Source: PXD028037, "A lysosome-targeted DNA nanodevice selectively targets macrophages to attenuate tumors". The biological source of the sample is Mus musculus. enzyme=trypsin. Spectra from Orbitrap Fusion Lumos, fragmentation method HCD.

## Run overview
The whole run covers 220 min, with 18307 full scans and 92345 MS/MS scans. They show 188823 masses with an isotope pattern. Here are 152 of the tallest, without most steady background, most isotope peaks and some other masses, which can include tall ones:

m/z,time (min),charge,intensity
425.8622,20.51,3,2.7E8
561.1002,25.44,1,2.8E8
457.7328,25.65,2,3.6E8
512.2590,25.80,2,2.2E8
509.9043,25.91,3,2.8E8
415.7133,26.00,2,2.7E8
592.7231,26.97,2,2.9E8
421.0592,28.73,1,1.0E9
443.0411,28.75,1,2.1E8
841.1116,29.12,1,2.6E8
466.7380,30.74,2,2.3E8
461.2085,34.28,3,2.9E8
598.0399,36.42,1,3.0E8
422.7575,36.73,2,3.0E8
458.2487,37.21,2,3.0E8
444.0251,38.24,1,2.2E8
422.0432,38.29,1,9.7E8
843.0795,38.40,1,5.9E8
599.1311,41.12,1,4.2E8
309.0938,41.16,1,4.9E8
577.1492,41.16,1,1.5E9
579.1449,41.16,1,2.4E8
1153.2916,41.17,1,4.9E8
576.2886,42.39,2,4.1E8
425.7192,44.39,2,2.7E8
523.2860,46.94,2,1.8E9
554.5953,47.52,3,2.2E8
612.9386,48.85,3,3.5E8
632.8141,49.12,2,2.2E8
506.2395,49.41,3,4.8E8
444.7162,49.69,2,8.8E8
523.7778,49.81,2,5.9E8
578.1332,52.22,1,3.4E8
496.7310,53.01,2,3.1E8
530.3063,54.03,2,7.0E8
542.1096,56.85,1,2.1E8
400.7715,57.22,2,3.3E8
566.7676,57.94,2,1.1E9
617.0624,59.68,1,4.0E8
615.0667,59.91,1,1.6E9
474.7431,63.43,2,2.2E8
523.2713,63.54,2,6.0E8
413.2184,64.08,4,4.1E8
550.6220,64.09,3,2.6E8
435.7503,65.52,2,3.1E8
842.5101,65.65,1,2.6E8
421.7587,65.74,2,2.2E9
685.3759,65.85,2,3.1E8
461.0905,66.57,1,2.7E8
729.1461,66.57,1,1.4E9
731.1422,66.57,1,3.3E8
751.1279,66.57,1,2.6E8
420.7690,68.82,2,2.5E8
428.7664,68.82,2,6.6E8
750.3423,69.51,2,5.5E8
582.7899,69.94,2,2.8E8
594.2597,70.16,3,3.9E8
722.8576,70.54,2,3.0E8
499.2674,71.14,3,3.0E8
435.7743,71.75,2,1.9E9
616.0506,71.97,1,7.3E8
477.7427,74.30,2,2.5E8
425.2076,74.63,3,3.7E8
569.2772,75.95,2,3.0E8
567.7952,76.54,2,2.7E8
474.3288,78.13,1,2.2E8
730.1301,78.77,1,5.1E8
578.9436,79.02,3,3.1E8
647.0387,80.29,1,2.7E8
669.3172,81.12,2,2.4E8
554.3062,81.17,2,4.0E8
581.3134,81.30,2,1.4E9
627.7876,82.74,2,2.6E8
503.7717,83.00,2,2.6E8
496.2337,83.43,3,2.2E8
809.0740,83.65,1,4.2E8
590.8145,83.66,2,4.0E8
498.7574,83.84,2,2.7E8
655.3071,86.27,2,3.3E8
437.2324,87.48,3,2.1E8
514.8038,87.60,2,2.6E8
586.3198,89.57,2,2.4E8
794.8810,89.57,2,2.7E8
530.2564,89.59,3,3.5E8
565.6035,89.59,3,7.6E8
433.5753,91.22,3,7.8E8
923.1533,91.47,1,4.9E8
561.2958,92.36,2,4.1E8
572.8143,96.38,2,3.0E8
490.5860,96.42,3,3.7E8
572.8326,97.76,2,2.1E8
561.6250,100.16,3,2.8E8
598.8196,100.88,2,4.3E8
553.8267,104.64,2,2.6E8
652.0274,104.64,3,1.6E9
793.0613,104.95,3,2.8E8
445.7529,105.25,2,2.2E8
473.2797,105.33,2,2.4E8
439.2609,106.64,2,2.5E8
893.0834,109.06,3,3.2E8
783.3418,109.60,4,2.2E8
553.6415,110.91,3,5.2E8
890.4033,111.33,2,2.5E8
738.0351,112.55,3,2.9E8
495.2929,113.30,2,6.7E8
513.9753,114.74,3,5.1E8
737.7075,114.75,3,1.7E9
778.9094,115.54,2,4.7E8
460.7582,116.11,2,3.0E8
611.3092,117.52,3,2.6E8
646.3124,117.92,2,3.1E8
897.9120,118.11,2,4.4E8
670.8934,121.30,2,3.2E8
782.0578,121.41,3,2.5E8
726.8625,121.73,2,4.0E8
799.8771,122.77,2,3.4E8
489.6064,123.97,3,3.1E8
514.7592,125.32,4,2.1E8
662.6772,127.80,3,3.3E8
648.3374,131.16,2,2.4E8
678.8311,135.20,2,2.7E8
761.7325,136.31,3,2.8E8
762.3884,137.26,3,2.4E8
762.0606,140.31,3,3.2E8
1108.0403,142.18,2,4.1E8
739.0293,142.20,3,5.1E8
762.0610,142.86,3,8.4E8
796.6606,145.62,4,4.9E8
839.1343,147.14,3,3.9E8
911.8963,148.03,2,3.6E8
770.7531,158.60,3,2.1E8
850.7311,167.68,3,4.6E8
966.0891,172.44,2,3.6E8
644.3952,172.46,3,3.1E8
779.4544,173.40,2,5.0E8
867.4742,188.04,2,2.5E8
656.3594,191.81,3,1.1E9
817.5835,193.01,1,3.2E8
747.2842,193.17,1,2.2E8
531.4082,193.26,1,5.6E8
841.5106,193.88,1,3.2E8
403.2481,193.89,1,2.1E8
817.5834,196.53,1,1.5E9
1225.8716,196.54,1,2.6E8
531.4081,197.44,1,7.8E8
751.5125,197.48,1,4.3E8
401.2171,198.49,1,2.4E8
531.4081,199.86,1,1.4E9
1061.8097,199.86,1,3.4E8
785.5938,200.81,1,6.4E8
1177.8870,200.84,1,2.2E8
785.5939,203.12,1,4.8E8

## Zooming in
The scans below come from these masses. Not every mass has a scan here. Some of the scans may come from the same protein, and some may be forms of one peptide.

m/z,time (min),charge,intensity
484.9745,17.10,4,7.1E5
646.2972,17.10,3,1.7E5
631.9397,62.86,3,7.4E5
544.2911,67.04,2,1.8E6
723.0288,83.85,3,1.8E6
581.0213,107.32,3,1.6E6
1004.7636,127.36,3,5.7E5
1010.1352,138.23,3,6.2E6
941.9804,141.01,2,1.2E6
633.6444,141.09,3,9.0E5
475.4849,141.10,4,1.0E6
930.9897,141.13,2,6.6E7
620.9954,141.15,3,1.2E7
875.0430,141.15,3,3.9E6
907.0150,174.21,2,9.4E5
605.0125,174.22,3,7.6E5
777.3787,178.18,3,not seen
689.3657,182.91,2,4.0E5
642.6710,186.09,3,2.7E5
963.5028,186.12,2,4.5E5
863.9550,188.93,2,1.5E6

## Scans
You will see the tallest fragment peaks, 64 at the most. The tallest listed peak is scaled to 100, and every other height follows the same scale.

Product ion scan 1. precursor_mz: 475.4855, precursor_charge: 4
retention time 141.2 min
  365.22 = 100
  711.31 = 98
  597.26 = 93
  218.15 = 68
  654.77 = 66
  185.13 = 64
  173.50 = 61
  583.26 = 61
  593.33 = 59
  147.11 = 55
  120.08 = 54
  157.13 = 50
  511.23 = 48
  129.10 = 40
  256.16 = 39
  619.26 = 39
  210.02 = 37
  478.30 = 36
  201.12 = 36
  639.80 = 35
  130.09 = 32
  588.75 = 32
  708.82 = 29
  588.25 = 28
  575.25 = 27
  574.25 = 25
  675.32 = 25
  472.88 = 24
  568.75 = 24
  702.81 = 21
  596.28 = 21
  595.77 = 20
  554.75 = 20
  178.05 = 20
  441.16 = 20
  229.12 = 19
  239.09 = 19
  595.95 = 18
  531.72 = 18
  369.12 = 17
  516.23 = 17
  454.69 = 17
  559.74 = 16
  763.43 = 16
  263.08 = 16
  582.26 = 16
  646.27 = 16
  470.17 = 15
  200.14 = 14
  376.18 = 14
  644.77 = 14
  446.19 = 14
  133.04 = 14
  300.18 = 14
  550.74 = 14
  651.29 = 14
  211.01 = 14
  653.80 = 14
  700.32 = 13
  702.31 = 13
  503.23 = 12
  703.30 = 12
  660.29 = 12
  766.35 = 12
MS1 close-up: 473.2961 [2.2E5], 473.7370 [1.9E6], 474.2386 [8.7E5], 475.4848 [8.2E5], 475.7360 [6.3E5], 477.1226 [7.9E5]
Fragment ions:
* 147.11 = y1 +K
* 218.15 = y2 +A
* 365.22 = y3 +F
* 478.30 = y4 +I
* 593.33 = y5 +D
* 763.43 = y7 +GL
* 660.29 = y12^2
* 708.82 = y13^2 +P
* 185.13 = b2 +LA
* 256.16 = b3 +A
* 129.10 = y1-H2O
* 130.09 = y1-NH3
* 200.14 = y2-H2O
* 201.12 = y2-NH3
* 651.29 = y12-H2O^2
* 157.13 = a2
* 376.18 = internal DIF
* 120.08 = imm F
Interpretation: LAALNPESNTSGLDIFAK + a calcium ion in place of two protons (+37.947 Da) (site open)
Est. probability: 90%

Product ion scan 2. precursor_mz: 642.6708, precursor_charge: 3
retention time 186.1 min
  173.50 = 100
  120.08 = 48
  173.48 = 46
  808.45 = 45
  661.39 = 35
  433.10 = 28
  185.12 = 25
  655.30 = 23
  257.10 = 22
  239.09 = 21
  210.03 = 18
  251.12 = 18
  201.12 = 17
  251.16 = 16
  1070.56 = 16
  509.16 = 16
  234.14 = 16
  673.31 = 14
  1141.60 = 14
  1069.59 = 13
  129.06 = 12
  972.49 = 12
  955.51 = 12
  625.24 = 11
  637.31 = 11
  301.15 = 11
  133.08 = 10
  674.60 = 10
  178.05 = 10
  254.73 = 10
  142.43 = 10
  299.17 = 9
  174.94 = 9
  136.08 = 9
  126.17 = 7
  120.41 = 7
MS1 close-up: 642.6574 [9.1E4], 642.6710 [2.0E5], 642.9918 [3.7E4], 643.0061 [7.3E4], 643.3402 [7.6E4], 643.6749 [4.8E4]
Fragment ions:
* 234.14 = y2 +SK
* 661.39 = y6
* 808.45 = y7 +F
* 955.51 = y8 +F
* 129.06 = b2 +AG
* 301.15 = b4 +AT
* 673.31 = b8
* 655.30 = b8-H2O
* 299.17 = internal LAN
* 120.08 = imm F
Interpretation: AGATSEGVLANFFNSLLSK
Est. probability: 90%

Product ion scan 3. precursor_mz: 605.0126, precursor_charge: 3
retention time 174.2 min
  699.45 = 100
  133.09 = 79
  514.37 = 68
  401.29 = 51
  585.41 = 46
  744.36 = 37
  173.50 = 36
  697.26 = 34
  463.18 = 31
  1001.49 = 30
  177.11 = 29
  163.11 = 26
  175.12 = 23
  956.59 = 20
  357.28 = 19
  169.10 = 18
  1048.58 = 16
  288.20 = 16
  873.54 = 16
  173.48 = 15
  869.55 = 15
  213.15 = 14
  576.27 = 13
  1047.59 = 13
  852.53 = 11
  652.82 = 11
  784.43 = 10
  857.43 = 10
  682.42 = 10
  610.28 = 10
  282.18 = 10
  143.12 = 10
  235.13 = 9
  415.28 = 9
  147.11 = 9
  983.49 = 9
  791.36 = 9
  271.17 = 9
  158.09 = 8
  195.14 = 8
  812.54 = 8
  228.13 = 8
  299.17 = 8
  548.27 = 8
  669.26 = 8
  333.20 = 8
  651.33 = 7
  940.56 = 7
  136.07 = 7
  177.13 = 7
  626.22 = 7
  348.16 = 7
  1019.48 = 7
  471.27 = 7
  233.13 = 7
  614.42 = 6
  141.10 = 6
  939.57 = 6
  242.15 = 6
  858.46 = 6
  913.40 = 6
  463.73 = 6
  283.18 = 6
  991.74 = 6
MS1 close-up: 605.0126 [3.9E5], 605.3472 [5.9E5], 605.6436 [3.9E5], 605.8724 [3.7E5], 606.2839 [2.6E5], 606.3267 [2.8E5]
Fragment ions:
* 175.12 = y1 +R
* 288.20 = y2 +L
* 401.29 = y3 +L
* 514.37 = y4 +L
* 585.41 = y5 +A
* 699.45 = y6 +N
* 812.54 = y7 +L
* 869.55 = y8 +G
* 956.59 = y9 +S
* 169.10 = b2 +AP
* 282.18 = b3 +L
* 744.36 = b7
* 857.43 = b8 +I
* 1001.49 = b10 +SG
* 158.09 = y1-NH3
* 271.17 = y2-NH3
* 682.42 = y6-NH3
* 852.53 = y8-NH3
* 939.57 = y9-NH3
* 983.49 = b10-H2O
* 141.10 = a2
* 228.13 = internal LN
* 299.17 = internal LNA
* 348.16 = internal PYS
* 463.18 = internal PYSD
* 576.27 = internal PYSDI
* 136.07 = imm Y
Interpretation: APLPYSDISGLNALLLR
Est. probability: 99%

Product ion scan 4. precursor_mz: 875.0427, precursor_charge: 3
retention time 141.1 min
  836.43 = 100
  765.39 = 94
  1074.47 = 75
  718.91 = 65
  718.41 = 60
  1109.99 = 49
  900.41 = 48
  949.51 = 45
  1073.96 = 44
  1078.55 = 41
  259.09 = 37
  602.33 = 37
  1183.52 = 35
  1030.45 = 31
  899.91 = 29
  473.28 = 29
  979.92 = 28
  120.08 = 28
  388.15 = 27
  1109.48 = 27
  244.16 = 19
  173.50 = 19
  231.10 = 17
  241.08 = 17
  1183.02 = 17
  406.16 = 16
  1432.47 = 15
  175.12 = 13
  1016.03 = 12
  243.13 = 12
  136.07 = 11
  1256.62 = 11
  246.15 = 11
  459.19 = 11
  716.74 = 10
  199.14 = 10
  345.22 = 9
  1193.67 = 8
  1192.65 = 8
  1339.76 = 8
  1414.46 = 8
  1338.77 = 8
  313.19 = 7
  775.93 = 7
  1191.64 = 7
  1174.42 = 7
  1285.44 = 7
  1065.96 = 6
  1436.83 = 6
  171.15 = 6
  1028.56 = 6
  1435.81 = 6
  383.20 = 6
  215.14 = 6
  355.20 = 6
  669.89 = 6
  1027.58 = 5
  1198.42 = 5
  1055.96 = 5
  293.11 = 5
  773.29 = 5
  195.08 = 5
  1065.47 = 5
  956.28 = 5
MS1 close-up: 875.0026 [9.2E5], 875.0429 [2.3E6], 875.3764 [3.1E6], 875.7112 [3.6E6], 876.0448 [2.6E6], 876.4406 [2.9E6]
Fragment ions:
* 175.12 = y1 +R
* 246.15 = y2 +A
* 345.22 = y3 +V
* 473.28 = y4 +Q
* 602.33 = y5 +E
* 765.39 = y6 +Y
* 383.20 = y6^2
* 836.43 = y7 +A
* 949.51 = y8 +L
* 1078.55 = y9 +E
* 1191.64 = y10 +I
* 899.91 = y15^2
* 979.92 = y16^2 +C[+57.0215]
* 1030.45 = y17^2 +T
* 1073.96 = y18^2 +S
* 1109.48 = y19^2 +A
* 1183.02 = y20^2 +F
* 259.09 = b2 +EE
* 406.16 = b3 +F
* 1432.47 = b12
* 241.08 = b2-H2O
* 388.15 = b3-H2O
* 459.19 = b4-H2O
* 1285.44 = b11-H2O
* 1414.46 = b12-H2O
* 231.10 = a2
* 215.14 = internal EI-CO
* 243.13 = internal EI
* 293.11 = internal YE
* 120.08 = imm F
* 136.07 = imm Y
* 900.41 = y15^2 M+1
* 1074.47 = y18^2 M+1
* 1109.99 = y19^2 M+1
* 1183.52 = y20^2 M+1
* 1192.65 = y10 M+1
Interpretation: EEFASTC[+57.0215]PDDEEIELAYEQVAR plus a sodium ion in place of a proton (+21.982 Da), site not determined
Est. probability: 90%

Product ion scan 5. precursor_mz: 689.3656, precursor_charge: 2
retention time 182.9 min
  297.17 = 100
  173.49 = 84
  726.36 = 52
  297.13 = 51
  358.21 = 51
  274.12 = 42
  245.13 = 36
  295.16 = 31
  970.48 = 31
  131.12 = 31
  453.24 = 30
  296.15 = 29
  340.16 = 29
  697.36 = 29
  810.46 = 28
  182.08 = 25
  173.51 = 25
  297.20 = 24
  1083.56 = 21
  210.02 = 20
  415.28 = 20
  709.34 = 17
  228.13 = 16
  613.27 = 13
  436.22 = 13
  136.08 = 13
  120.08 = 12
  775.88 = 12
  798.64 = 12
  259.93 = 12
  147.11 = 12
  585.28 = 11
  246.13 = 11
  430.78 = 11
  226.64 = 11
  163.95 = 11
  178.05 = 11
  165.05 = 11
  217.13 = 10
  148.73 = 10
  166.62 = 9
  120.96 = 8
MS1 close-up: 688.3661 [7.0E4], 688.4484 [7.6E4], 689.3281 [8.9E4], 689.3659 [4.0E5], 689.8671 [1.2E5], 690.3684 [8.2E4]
Fragment ions:
* 182.08 = y1 +Y
* 295.16 = y2 +L
* 274.12 = b2 +LC[+57.0215]
* 613.27 = b6
* 726.36 = b7 +L
* 970.48 = b9 +PF
* 1083.56 = b10 +L
* 709.34 = b7-NH3
* 246.13 = a2
* 585.28 = a6
* 340.16 = internal PGGQ
* 358.21 = internal LPF
* 453.24 = internal PGGQL
* 120.08 = imm F
* 136.08 = imm Y
Interpretation: LC[+57.0215]PGGQLPFLLY
Est. probability: 99%

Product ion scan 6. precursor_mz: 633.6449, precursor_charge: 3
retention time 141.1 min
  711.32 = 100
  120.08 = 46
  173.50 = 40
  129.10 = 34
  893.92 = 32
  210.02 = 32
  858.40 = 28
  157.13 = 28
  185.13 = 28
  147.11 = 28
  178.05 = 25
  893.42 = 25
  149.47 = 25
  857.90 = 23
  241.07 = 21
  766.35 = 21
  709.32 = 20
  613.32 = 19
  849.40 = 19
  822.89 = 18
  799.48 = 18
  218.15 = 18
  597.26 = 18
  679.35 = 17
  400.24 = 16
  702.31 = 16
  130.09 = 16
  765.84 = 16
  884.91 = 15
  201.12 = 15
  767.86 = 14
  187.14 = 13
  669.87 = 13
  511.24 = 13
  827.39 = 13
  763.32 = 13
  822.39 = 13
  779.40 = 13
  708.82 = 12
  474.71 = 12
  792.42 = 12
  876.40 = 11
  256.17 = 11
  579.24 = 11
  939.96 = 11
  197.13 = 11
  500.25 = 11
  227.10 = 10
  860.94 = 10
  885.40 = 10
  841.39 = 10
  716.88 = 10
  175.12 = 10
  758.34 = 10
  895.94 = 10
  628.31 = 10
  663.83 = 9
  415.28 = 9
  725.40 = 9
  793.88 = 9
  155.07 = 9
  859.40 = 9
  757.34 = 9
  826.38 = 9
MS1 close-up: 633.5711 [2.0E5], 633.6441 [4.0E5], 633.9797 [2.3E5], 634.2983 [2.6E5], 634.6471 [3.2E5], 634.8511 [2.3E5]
Fragment ions:
* 147.11 = y1 +K
* 218.15 = y2 +A
* 708.82 = y13^2
* 765.84 = y14^2 +N
* 822.39 = y15^2 +L
* 857.90 = y16^2 +A
* 893.42 = y17^2 +A
* 185.13 = b2 +LA
* 256.17 = b3 +A
* 129.10 = y1-H2O
* 130.09 = y1-NH3
* 201.12 = y2-NH3
* 757.34 = y14-NH3^2
* 849.40 = y16-NH3^2
* 884.91 = y17-NH3^2
* 157.13 = a2
* 120.08 = imm F
* 709.32 = y13^2 M+1
* 822.89 = y15^2 M+1
* 858.40 = y16^2 M+1
* 893.92 = y17^2 M+1
Interpretation: LAALNPESNTSGLDIFAK with a calcium ion in place of two protons (+37.947 Da) (unlocalised)
Est. probability: 40%

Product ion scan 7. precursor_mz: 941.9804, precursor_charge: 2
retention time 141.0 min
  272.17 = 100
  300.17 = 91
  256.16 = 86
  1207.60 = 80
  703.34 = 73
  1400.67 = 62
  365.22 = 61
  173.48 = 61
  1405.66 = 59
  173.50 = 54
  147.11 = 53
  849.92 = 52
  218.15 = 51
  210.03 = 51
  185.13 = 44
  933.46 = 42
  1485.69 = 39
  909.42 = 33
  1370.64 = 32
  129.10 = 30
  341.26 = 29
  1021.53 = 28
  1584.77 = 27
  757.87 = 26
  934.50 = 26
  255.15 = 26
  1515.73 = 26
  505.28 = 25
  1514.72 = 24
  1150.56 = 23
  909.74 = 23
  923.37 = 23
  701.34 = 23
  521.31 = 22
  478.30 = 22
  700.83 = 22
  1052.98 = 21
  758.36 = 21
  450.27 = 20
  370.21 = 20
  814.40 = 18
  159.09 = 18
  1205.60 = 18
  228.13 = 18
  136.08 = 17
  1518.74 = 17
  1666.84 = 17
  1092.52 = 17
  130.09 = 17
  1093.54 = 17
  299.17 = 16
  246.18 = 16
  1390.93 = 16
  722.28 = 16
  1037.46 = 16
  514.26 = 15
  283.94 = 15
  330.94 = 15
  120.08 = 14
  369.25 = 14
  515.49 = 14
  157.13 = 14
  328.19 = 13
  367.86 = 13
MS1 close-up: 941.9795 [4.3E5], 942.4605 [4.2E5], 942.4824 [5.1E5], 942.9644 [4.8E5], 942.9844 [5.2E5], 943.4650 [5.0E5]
Fragment ions:
* 147.11 = y1 +K
* 218.15 = y2 +A
* 365.22 = y3 +F
* 478.30 = y4 +I
* 1400.67 = y13
* 700.83 = y13^2
* 1514.72 = y14 +N
* 757.87 = y14^2
* 814.40 = y15^2 +L
* 849.92 = y16^2 +A
* 185.13 = b2 +LA
* 256.16 = b3 +A
* 369.25 = b4 +L
* 1405.66 = b14
* 1518.74 = b15 +I
* 129.10 = y1-H2O
* 130.09 = y1-NH3
* 934.50 = y9-NH3
* 157.13 = a2
* 341.26 = a4
* 933.46 = parent-NH3^2
* 299.17 = internal ALN
* 370.21 = internal AALN
* 120.08 = imm F
* 701.34 = y13^2 M+1
* 1515.73 = y14 M+1
Interpretation: LAALNPESNTSGLDIFAK and a sodium ion in place of a proton (+21.982 Da), position not fixed by the fragments
Est. probability: 40%

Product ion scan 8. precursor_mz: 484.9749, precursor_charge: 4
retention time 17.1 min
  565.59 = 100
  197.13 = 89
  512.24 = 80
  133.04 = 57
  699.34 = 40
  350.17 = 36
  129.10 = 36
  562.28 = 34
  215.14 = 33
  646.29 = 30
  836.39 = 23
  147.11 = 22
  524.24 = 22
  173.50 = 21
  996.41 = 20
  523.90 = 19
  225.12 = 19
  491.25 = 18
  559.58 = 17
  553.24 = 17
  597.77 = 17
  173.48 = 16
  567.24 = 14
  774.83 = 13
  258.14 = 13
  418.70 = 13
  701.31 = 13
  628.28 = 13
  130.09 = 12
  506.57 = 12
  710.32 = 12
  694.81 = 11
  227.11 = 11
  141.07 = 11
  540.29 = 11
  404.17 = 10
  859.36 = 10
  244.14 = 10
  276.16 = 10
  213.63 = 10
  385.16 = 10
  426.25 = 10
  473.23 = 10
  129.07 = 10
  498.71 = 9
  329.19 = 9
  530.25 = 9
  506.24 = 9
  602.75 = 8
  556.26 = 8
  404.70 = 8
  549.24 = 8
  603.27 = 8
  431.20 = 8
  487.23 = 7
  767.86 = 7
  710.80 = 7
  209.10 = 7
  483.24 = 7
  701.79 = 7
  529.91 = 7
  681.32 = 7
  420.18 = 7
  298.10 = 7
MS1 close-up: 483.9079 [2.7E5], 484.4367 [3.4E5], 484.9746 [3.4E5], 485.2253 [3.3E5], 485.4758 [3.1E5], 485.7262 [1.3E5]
Fragment ions:
* 147.11 = y1 +K
* 276.16 = y2 +E
* 491.25 = y4 +SQ
* 562.28 = y5 +A
* 699.34 = y6 +H
* 350.17 = y6^2
* 836.39 = y7 +H
* 418.70 = y7^2
* 996.41 = y8 +C[+57.0215]
* 498.71 = y8^2
* 549.24 = y9^2 +T
* 597.77 = y10^2 +P
* 431.20 = y11^3 +P
* 483.24 = y12^3 +R
* 767.86 = y13^2 +S
* 512.24 = y13^3
* 565.59 = y14^3 +C[+57.0215]
* 646.29 = b5
* 129.10 = y1-H2O
* 130.09 = y1-NH3
* 258.14 = y2-H2O
* 473.23 = y4-H2O
* 225.12 = b2-H2O
* 385.16 = b3-H2O
* 628.28 = b5-H2O
* 215.14 = a2
* 209.10 = internal HA
* 244.14 = internal SR
* 298.10 = internal C[+57.0215]H
* 404.17 = internal C[+57.0215]SR
* 133.04 = imm C(cam)
Interpretation: ELC[+57.0215]SRPPTC[+57.0215]HHASQEK
Est. probability: 99%

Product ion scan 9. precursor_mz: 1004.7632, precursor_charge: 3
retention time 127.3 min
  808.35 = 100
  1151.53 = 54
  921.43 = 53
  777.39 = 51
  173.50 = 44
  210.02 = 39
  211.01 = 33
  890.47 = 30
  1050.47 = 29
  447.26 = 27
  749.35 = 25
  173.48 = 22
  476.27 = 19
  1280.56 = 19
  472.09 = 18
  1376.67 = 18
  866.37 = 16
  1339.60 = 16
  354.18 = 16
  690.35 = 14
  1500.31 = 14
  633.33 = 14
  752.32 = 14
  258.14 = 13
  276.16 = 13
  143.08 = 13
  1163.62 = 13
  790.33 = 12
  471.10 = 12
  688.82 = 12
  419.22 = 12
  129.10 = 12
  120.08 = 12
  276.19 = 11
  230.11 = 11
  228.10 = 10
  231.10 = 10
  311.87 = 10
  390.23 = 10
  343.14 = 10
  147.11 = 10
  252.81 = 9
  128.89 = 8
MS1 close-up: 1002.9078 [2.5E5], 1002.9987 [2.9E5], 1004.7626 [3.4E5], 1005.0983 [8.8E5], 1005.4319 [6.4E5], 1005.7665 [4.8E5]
Fragment ions:
* 147.11 = y1 +K
* 276.16 = y2 +E
* 476.27 = y4 +SI
* 808.35 = y7 +GC[+57.0215]D
* 921.43 = y8 +L
* 1050.47 = y9 +E
* 1339.60 = y12 +GMT
* 143.08 = b2 +AA
* 1151.53 = b10
* 1280.56 = b11 +E
* 129.10 = y1-H2O
* 258.14 = y2-H2O
* 354.18 = b4-H2O
* 790.33 = b7-H2O
* 230.11 = internal TQ
* 231.10 = internal TE
* 120.08 = imm F
Interpretation: AATQC[+57.0215]EFSKQEFMDGMTELGC[+57.0215]DSIEK
Est. probability: 90%

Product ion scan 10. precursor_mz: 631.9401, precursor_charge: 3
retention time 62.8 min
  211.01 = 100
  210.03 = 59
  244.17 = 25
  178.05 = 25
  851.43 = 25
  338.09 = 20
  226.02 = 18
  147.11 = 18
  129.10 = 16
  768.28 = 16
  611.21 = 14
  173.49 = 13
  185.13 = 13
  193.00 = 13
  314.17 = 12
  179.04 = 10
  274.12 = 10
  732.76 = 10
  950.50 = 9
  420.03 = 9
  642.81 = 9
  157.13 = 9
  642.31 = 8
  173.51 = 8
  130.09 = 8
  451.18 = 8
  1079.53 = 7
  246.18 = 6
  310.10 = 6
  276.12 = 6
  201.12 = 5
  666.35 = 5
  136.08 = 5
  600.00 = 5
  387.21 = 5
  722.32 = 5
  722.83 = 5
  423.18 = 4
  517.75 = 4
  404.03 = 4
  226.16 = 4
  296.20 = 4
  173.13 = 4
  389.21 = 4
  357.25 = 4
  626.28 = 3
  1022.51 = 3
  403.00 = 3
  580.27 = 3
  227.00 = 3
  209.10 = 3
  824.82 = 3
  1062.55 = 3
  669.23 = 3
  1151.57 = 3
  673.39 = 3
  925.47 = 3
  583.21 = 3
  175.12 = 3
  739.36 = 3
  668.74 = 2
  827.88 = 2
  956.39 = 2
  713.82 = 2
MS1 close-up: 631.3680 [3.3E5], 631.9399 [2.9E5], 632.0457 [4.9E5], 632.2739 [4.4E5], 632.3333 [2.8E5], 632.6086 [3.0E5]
Fragment ions:
* 147.11 = y1 +K
* 246.18 = y2 +V
* 673.39 = y6
* 642.31 = y11^2
* 722.32 = y12^2 +C[+57.0215]
* 338.09 = b3 +C[+39.9949]GH
* 451.18 = b4 +L
* 611.21 = b5 +C[+57.0215]
* 668.74 = b11^2
* 732.76 = b12^2 +Q
* 768.28 = b13^2 +A
* 824.82 = b14^2 +L
* 129.10 = y1-H2O
* 130.09 = y1-NH3
* 713.82 = y12-NH3^2
* 310.10 = a3
* 423.18 = a4
* 583.21 = a5
* 642.81 = y11^2 M+1
* 669.23 = b11^2 M+1
* 722.83 = y12^2 M+1
Interpretation: C[+39.9949]GHLC[+57.0215]PESC[+57.0215]HDQALVK
Est. probability: 70%

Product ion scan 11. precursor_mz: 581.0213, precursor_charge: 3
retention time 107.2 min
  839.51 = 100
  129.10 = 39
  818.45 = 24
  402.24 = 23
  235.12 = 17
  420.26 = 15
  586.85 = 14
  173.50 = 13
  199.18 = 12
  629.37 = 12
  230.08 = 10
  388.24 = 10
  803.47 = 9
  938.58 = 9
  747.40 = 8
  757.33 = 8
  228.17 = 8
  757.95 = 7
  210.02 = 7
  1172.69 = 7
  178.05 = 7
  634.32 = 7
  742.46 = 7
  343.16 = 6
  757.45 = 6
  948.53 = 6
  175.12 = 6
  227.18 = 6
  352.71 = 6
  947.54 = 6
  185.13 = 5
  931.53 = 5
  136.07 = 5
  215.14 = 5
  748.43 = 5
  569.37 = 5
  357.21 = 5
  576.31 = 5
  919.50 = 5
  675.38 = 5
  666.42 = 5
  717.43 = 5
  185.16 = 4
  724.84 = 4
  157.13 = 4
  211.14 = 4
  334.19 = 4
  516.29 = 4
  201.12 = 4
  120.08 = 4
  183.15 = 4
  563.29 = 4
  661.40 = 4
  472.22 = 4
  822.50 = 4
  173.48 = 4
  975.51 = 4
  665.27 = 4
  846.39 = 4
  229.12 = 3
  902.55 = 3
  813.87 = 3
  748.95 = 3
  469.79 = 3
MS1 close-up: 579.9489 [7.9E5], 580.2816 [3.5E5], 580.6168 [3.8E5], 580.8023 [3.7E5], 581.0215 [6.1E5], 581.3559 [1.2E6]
Fragment ions:
* 175.12 = y1 +R
* 629.37 = y5
* 742.46 = y6 +L
* 839.51 = y7 +P
* 420.26 = y7^2
* 938.58 = y8 +V
* 469.79 = y8^2
* 1172.69 = y10 +PH
* 586.85 = y10^2
* 757.45 = y13^2 +EVL
* 228.17 = b2 +VK
* 357.21 = b3 +E
* 569.37 = b5 +VL
* 666.42 = b6 +P
* 803.47 = b7 +H
* 402.24 = b7^2
* 902.55 = b8 +V
* 748.43 = y13-H2O^2
* 211.14 = b2-NH3
* 201.12 = internal EV-CO
* 229.12 = internal EV
* 235.12 = internal PH
* 334.19 = internal PHV
* 757.95 = y13^2 M+1
Interpretation: VKEVLPHVPLNVIQR
Est. probability: 99%
Probably co-isolated: NDIAINELMK (2+, m/z 580.80): b2 230.08, b3 343.16, y5 634.32, y6 747.40, y7 818.45, y8 931.53

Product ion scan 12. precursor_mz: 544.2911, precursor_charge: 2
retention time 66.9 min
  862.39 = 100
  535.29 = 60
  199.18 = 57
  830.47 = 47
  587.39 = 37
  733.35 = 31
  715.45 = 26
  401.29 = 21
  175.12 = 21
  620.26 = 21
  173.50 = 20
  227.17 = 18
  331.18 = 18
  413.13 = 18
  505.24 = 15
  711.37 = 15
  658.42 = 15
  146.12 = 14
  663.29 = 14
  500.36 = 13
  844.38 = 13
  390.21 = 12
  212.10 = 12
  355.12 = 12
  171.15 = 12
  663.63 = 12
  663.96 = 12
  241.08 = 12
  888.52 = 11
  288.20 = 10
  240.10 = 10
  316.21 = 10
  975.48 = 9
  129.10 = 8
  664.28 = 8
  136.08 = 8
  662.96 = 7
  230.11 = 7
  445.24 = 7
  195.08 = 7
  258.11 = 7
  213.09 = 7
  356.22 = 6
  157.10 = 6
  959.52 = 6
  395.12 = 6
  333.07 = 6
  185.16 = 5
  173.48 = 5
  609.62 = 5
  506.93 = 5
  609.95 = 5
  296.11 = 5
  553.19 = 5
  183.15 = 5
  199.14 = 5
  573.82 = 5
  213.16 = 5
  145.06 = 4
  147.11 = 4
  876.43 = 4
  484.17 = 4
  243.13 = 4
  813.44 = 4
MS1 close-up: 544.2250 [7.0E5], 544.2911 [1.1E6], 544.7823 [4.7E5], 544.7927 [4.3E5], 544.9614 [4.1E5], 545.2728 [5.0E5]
Fragment ions:
* 175.12 = y1 +R
* 288.20 = y2 +L
* 830.47 = y7
* 959.52 = y8 +E
* 258.11 = b2 +QE
* 813.44 = y7-NH3
* 240.10 = b2-H2O
* 241.08 = b2-NH3
* 230.11 = a2
* 535.29 = parent-H2O^2
Interpretation: QEKIEGDLR
Est. probability: 95%
Probably co-isolated: LIELDDSQR (2+, m/z 544.78): b2 227.17, b3 356.22, y3 390.21, y4 505.24, y5 620.26, y6 733.35, y7 862.39, y8 975.48

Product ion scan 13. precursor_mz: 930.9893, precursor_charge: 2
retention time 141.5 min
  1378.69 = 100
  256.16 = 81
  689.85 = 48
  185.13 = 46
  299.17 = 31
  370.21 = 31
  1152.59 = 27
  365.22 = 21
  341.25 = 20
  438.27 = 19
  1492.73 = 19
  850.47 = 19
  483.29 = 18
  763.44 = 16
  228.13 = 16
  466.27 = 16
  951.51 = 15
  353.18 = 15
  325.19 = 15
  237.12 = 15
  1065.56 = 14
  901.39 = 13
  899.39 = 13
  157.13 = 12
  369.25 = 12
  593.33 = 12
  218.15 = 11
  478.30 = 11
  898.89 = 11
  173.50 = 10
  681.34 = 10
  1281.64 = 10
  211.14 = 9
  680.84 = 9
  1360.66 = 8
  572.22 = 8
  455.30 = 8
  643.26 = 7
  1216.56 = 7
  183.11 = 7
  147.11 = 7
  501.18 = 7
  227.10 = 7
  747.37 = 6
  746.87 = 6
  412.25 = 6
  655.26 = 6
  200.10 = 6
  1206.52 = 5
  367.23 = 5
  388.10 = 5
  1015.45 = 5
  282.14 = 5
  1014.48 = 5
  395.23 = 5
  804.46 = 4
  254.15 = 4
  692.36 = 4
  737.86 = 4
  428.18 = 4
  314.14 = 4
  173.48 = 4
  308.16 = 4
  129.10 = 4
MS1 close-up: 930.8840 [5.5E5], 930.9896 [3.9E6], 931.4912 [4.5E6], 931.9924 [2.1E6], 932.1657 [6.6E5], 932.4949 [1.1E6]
Against scan 1, this peptide measures about 37.95 Da lighter. The peaks in common include scan 1's b2, b3, y1, y2, y3, y4, y5 and y7. Shifted by that mass, divided by the ion's charge: scan 1's y13^2 to 689.85.
Fragment ions:
* 147.11 = y1 +K
* 218.15 = y2 +A
* 365.22 = y3 +F
* 478.30 = y4 +I
* 593.33 = y5 +D
* 763.44 = y7 +GL
* 850.47 = y8 +S
* 951.51 = y9 +T
* 1065.56 = y10 +N
* 1152.59 = y11 +S
* 1281.64 = y12 +E
* 1378.69 = y13 +P
* 689.85 = y13^2
* 1492.73 = y14 +N
* 746.87 = y14^2
* 185.13 = b2 +LA
* 256.16 = b3 +A
* 369.25 = b4 +L
* 483.29 = b5 +N
* 129.10 = y1-H2O
* 1360.66 = y13-H2O
* 680.84 = y13-H2O^2
* 681.34 = y13-NH3^2
* 737.86 = y14-H2O^2
* 466.27 = b5-NH3
* 692.36 = b7-NH3
* 157.13 = a2
* 341.25 = a4
* 455.30 = a5
* 227.10 = internal PE
* 228.13 = internal LN
* 299.17 = internal ALN
* 314.14 = internal PES
* 325.19 = internal LNP
* 370.21 = internal AALN
* 428.18 = internal NPES
* 747.37 = y14^2 M+1
Interpretation: LAALNPESNTSGLDIFAK
Est. probability: 99%

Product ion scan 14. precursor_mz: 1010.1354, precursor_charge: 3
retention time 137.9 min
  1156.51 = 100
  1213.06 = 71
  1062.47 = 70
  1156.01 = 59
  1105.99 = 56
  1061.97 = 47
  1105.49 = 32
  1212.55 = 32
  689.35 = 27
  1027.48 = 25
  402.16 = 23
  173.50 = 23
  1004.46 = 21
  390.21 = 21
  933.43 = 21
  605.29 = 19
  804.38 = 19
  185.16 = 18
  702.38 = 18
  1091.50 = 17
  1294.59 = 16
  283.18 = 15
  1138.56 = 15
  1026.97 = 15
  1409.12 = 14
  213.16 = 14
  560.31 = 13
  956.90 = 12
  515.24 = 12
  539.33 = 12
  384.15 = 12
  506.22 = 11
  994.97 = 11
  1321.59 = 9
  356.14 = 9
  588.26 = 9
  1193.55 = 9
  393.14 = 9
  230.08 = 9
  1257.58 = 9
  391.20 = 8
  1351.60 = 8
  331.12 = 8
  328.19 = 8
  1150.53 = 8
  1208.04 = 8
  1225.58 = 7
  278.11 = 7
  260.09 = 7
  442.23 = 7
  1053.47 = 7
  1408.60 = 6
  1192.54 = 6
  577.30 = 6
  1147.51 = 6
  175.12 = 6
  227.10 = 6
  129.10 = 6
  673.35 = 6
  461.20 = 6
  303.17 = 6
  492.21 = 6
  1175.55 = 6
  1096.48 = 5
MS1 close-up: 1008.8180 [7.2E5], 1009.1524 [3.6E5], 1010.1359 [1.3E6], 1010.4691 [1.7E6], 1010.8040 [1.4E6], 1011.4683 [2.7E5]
Fragment ions:
* 175.12 = y1 +R
* 303.17 = y2 +Q
* 390.21 = y3 +S
* 560.31 = y5 +GI
* 689.35 = y6 +E
* 804.38 = y7 +D
* 933.43 = y8 +E
* 1004.46 = y9 +A
* 1091.50 = y10 +S
* 1192.54 = y11 +T
* 1321.59 = y12 +E
* 956.90 = y17^2
* 1061.97 = y19^2 +PL
* 1105.49 = y20^2 +S
* 1156.01 = y21^2 +T
* 1212.55 = y22^2 +L
* 1408.60 = y25^2 +DNY
* 213.16 = b2 +VL
* 328.19 = b3 +D
* 442.23 = b4 +N
* 605.29 = b5 +Y
* 1053.47 = y19-NH3^2
* 1096.48 = y20-H2O^2
* 1147.51 = y21-NH3^2
* 588.26 = b5-NH3
* 185.16 = a2
* 230.08 = internal DN
* 278.11 = internal NY
* 393.14 = internal DNY
* 506.22 = internal LDNY
* 1062.47 = y19^2 M+1
* 1105.99 = y20^2 M+1
* 1156.51 = y21^2 M+1
* 1213.06 = y22^2 M+1
Interpretation: VLDNYLTSPLPEEVDETSAEDEGISQR and a sodium ion in place of a proton (+21.982 Da), position not fixed by the fragments
Est. probability: 90%

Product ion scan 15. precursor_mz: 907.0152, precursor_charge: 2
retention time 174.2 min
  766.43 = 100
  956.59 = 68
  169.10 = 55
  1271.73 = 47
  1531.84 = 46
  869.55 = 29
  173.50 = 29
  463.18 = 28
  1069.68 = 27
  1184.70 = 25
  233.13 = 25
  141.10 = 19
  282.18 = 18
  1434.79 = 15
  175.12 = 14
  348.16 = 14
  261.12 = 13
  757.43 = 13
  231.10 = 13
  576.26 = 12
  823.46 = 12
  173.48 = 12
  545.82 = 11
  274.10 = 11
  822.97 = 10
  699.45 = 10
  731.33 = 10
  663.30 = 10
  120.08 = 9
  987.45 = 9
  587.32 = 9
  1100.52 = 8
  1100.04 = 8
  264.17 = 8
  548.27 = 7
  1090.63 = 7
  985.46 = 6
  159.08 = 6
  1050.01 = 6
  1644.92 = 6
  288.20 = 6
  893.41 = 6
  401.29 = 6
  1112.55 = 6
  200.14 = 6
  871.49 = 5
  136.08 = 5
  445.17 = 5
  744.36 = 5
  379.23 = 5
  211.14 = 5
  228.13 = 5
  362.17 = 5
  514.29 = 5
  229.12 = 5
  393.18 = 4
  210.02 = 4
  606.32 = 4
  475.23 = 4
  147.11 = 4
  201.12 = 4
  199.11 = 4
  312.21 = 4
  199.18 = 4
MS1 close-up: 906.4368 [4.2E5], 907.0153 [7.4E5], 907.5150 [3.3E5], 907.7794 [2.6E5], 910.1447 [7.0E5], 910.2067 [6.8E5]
The same neutral mass as scan 3, at another charge and at about the same time. The peaks in common include scan 3's b3, b7, y1, y2, y3, y6, y8 and y9.
Fragment ions:
* 175.12 = y1 +R
* 288.20 = y2 +L
* 401.29 = y3 +L
* 699.45 = y6 +NAL
* 869.55 = y8 +GL
* 956.59 = y9 +S
* 1069.68 = y10 +I
* 1184.70 = y11 +D
* 1271.73 = y12 +S
* 1434.79 = y13 +Y
* 1531.84 = y14 +P
* 766.43 = y14^2
* 1644.92 = y15 +L
* 822.97 = y15^2
* 871.49 = y16^2 +P
* 169.10 = b2 +AP
* 282.18 = b3 +L
* 379.23 = b4 +P
* 744.36 = b7 +YSD
* 757.43 = y14-H2O^2
* 264.17 = b3-H2O
* 141.10 = a2
* 200.14 = internal LN-CO
* 201.12 = internal IS
* 211.14 = internal PL
* 228.13 = internal LN
* 229.12 = internal DI
* 233.13 = internal PY-CO
* 261.12 = internal PY
* 348.16 = internal PYS
* 463.18 = internal PYSD
* 576.26 = internal PYSDI
* 663.30 = internal PYSDIS
* 136.08 = imm Y
Interpretation: APLPYSDISGLNALLLR
Est. probability: 99%

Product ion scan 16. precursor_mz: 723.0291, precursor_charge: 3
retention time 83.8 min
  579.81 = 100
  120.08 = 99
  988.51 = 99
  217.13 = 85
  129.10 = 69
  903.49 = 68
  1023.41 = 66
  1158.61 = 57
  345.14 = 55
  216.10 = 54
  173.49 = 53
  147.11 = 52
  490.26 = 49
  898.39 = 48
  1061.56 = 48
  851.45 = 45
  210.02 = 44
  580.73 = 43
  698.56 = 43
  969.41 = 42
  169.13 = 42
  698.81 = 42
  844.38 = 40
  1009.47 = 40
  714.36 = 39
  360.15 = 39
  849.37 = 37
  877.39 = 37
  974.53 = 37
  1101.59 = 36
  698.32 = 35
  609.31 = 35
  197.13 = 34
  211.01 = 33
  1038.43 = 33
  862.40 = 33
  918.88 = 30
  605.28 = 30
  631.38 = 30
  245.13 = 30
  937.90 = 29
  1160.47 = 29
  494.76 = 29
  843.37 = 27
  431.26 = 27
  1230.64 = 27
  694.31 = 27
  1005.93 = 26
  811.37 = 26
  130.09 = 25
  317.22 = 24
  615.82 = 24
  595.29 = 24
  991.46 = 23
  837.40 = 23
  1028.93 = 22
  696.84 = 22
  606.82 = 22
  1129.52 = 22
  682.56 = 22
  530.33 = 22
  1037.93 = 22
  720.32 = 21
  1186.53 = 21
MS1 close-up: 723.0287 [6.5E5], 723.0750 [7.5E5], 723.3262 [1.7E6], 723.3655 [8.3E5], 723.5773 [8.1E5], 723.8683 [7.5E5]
Fragment ions:
* 147.11 = y1 +K
* 431.26 = y5
* 530.33 = y6 +V
* 631.38 = y7 +T
* 903.49 = y10 +GSQ
* 974.53 = y11 +A
* 1061.56 = y12 +S
* 1158.61 = y13 +P
* 579.81 = y13^2
* 862.40 = b8
* 1009.47 = b9 +F
* 129.10 = y1-H2O
* 130.09 = y1-NH3
* 844.38 = b8-H2O
* 991.46 = b9-H2O
* 120.08 = imm F
Interpretation: SMKEEGVTFPSAGSQTVAAAAK
Est. probability: 90%
Probably co-isolated: SQELHELYEGLK (2+, m/z 723.37): b2 216.10, y3 317.22, b3 345.14, b5 595.29, y7 851.45, y8 988.51, y9 1101.59, b9 1129.52, b10 1186.53, y10 1230.64

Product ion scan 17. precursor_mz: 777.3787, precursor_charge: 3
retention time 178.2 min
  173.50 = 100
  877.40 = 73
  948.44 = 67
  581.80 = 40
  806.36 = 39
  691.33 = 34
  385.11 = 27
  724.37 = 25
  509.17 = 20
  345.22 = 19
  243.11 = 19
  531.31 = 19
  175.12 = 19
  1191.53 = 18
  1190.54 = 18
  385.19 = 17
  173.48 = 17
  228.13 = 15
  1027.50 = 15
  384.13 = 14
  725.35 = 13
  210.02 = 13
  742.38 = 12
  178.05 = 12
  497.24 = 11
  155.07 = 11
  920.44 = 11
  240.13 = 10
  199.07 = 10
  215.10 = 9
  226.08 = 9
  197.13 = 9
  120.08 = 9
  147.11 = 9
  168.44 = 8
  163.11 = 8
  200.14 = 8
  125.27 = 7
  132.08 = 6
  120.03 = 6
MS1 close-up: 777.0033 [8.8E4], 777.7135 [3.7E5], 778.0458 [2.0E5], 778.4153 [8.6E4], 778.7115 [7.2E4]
Fragment ions:
* 175.12 = y1 +R
* 345.22 = y3 +GI
* 531.31 = y4 +W
* 691.33 = y5 +C[+57.0215]
* 806.36 = y6 +D
* 877.40 = y7 +A
* 948.44 = y8 +A
* 1190.54 = y10 +NQ
* 742.38 = b7
* 1027.50 = b10 +VDA
* 199.07 = b2-H2O
* 497.24 = b5-H2O
* 724.37 = b7-H2O
* 725.35 = b7-NH3
* 200.14 = internal LN-CO
* 215.10 = internal VD
* 228.13 = internal LN
* 243.11 = internal NQ
Interpretation: ESLNANIVDAINQAADC[+57.0215]WGIR
Est. probability: 99%

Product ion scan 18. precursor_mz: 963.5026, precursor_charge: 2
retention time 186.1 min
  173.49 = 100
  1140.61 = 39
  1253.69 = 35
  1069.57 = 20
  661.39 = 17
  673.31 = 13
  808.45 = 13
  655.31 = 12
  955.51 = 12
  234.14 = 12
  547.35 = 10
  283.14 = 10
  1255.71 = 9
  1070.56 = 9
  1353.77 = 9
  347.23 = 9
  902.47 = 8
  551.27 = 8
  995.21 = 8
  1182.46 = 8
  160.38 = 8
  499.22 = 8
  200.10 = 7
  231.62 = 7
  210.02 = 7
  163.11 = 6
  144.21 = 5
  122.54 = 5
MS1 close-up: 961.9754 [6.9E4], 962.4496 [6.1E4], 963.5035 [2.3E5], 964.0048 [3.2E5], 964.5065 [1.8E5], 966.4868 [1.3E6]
Same neutral mass as scan 2, in a different charge state and at about the same time. Shared peaks include that scan's b8, y2, y6, y7 and y8.
Fragment ions:
* 234.14 = y2 +SK
* 347.23 = y3 +L
* 547.35 = y5 +SL
* 661.39 = y6 +N
* 808.45 = y7 +F
* 955.51 = y8 +F
* 1069.57 = y9 +N
* 1140.61 = y10 +A
* 1253.69 = y11 +L
* 200.10 = b3 +AGA
* 673.31 = b8
* 283.14 = b4-H2O
* 499.22 = b6-H2O
* 655.31 = b8-H2O
Interpretation: AGATSEGVLANFFNSLLSK
Est. probability: 99%

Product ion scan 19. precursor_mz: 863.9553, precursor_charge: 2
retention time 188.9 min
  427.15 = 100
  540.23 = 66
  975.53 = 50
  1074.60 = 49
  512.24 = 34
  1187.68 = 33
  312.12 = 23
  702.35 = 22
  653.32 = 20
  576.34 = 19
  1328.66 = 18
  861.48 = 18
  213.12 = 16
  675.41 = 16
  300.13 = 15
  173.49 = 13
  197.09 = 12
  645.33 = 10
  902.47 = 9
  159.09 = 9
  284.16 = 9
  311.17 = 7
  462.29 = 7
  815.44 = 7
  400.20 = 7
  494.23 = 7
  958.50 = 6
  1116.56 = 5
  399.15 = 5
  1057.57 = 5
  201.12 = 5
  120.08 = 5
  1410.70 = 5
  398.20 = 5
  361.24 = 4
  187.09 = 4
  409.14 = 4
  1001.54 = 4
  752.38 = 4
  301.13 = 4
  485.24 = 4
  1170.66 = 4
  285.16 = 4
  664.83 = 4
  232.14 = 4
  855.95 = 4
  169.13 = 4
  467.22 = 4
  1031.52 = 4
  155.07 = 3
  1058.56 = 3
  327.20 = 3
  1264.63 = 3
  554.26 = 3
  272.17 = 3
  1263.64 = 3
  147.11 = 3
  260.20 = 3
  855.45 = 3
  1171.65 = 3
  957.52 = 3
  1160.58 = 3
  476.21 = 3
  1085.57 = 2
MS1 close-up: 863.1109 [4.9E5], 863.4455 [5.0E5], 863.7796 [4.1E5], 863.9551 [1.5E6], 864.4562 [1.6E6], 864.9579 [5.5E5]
Fragment ions: none
Interpretation: unassigned

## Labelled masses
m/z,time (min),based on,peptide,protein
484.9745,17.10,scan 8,ELC[+57.0215]SRPPTC[+57.0215]HHASQEK,Nfxl1
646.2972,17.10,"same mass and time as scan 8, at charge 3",ELC[+57.0215]SRPPTC[+57.0215]HHASQEK,Nfxl1
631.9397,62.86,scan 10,C[+39.9949]GHLC[+57.0215]PESC[+57.0215]HDQALVK (uncertain),"Nfxl1, if the peptide is right"
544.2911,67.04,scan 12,QEKIEGDLR,Ttn
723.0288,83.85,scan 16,SMKEEGVTFPSAGSQTVAAAAK,Stam2
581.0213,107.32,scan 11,VKEVLPHVPLNVIQR,Aup1
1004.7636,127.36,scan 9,AATQC[+57.0215]EFSKQEFMDGMTELGC[+57.0215]DSIEK,Dcun1d1
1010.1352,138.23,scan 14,VLDNYLTSPLPEEVDETSAEDEGISQR with a sodium ion in place of a proton (+21.982 Da) (unlocalised),Clic1
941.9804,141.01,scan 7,LAALNPESNTSGLDIFAK + a sodium ion in place of a proton (+21.982 Da) (site open) (only a guess),"Clic1, if the peptide is right"
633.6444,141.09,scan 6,"LAALNPESNTSGLDIFAK, carrying a calcium ion in place of two protons (+37.947 Da) at an undetermined site (only a guess)","Clic1, if the peptide is right"
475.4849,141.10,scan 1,"LAALNPESNTSGLDIFAK, carrying a calcium ion in place of two protons (+37.947 Da) at an undetermined site",Clic1
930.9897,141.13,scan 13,LAALNPESNTSGLDIFAK,Clic1
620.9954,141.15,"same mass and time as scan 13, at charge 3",LAALNPESNTSGLDIFAK,Clic1
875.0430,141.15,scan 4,EEFASTC[+57.0215]PDDEEIELAYEQVAR with a sodium ion in place of a proton (+21.982 Da) (unlocalised),Clic1
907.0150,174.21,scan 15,APLPYSDISGLNALLLR,Pigs
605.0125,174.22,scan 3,APLPYSDISGLNALLLR,Pigs
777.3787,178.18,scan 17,ESLNANIVDAINQAADC[+57.0215]WGIR,Stoml2
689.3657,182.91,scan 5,LC[+57.0215]PGGQLPFLLY,Clic1
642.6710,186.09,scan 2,AGATSEGVLANFFNSLLSK,Dync1li1
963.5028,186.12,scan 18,AGATSEGVLANFFNSLLSK,Dync1li1
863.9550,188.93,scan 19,no label,-

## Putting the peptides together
- Scans 1, 4, 5, 13 and 14: 4 peptides of Chloride intracellular channel protein 1 (Clic1, Q9Z1Q5). These scans cover residues 58-69, 96-113, 139-165 and 217-238 of its 241 residues. Scans 6 and 7 may belong here too.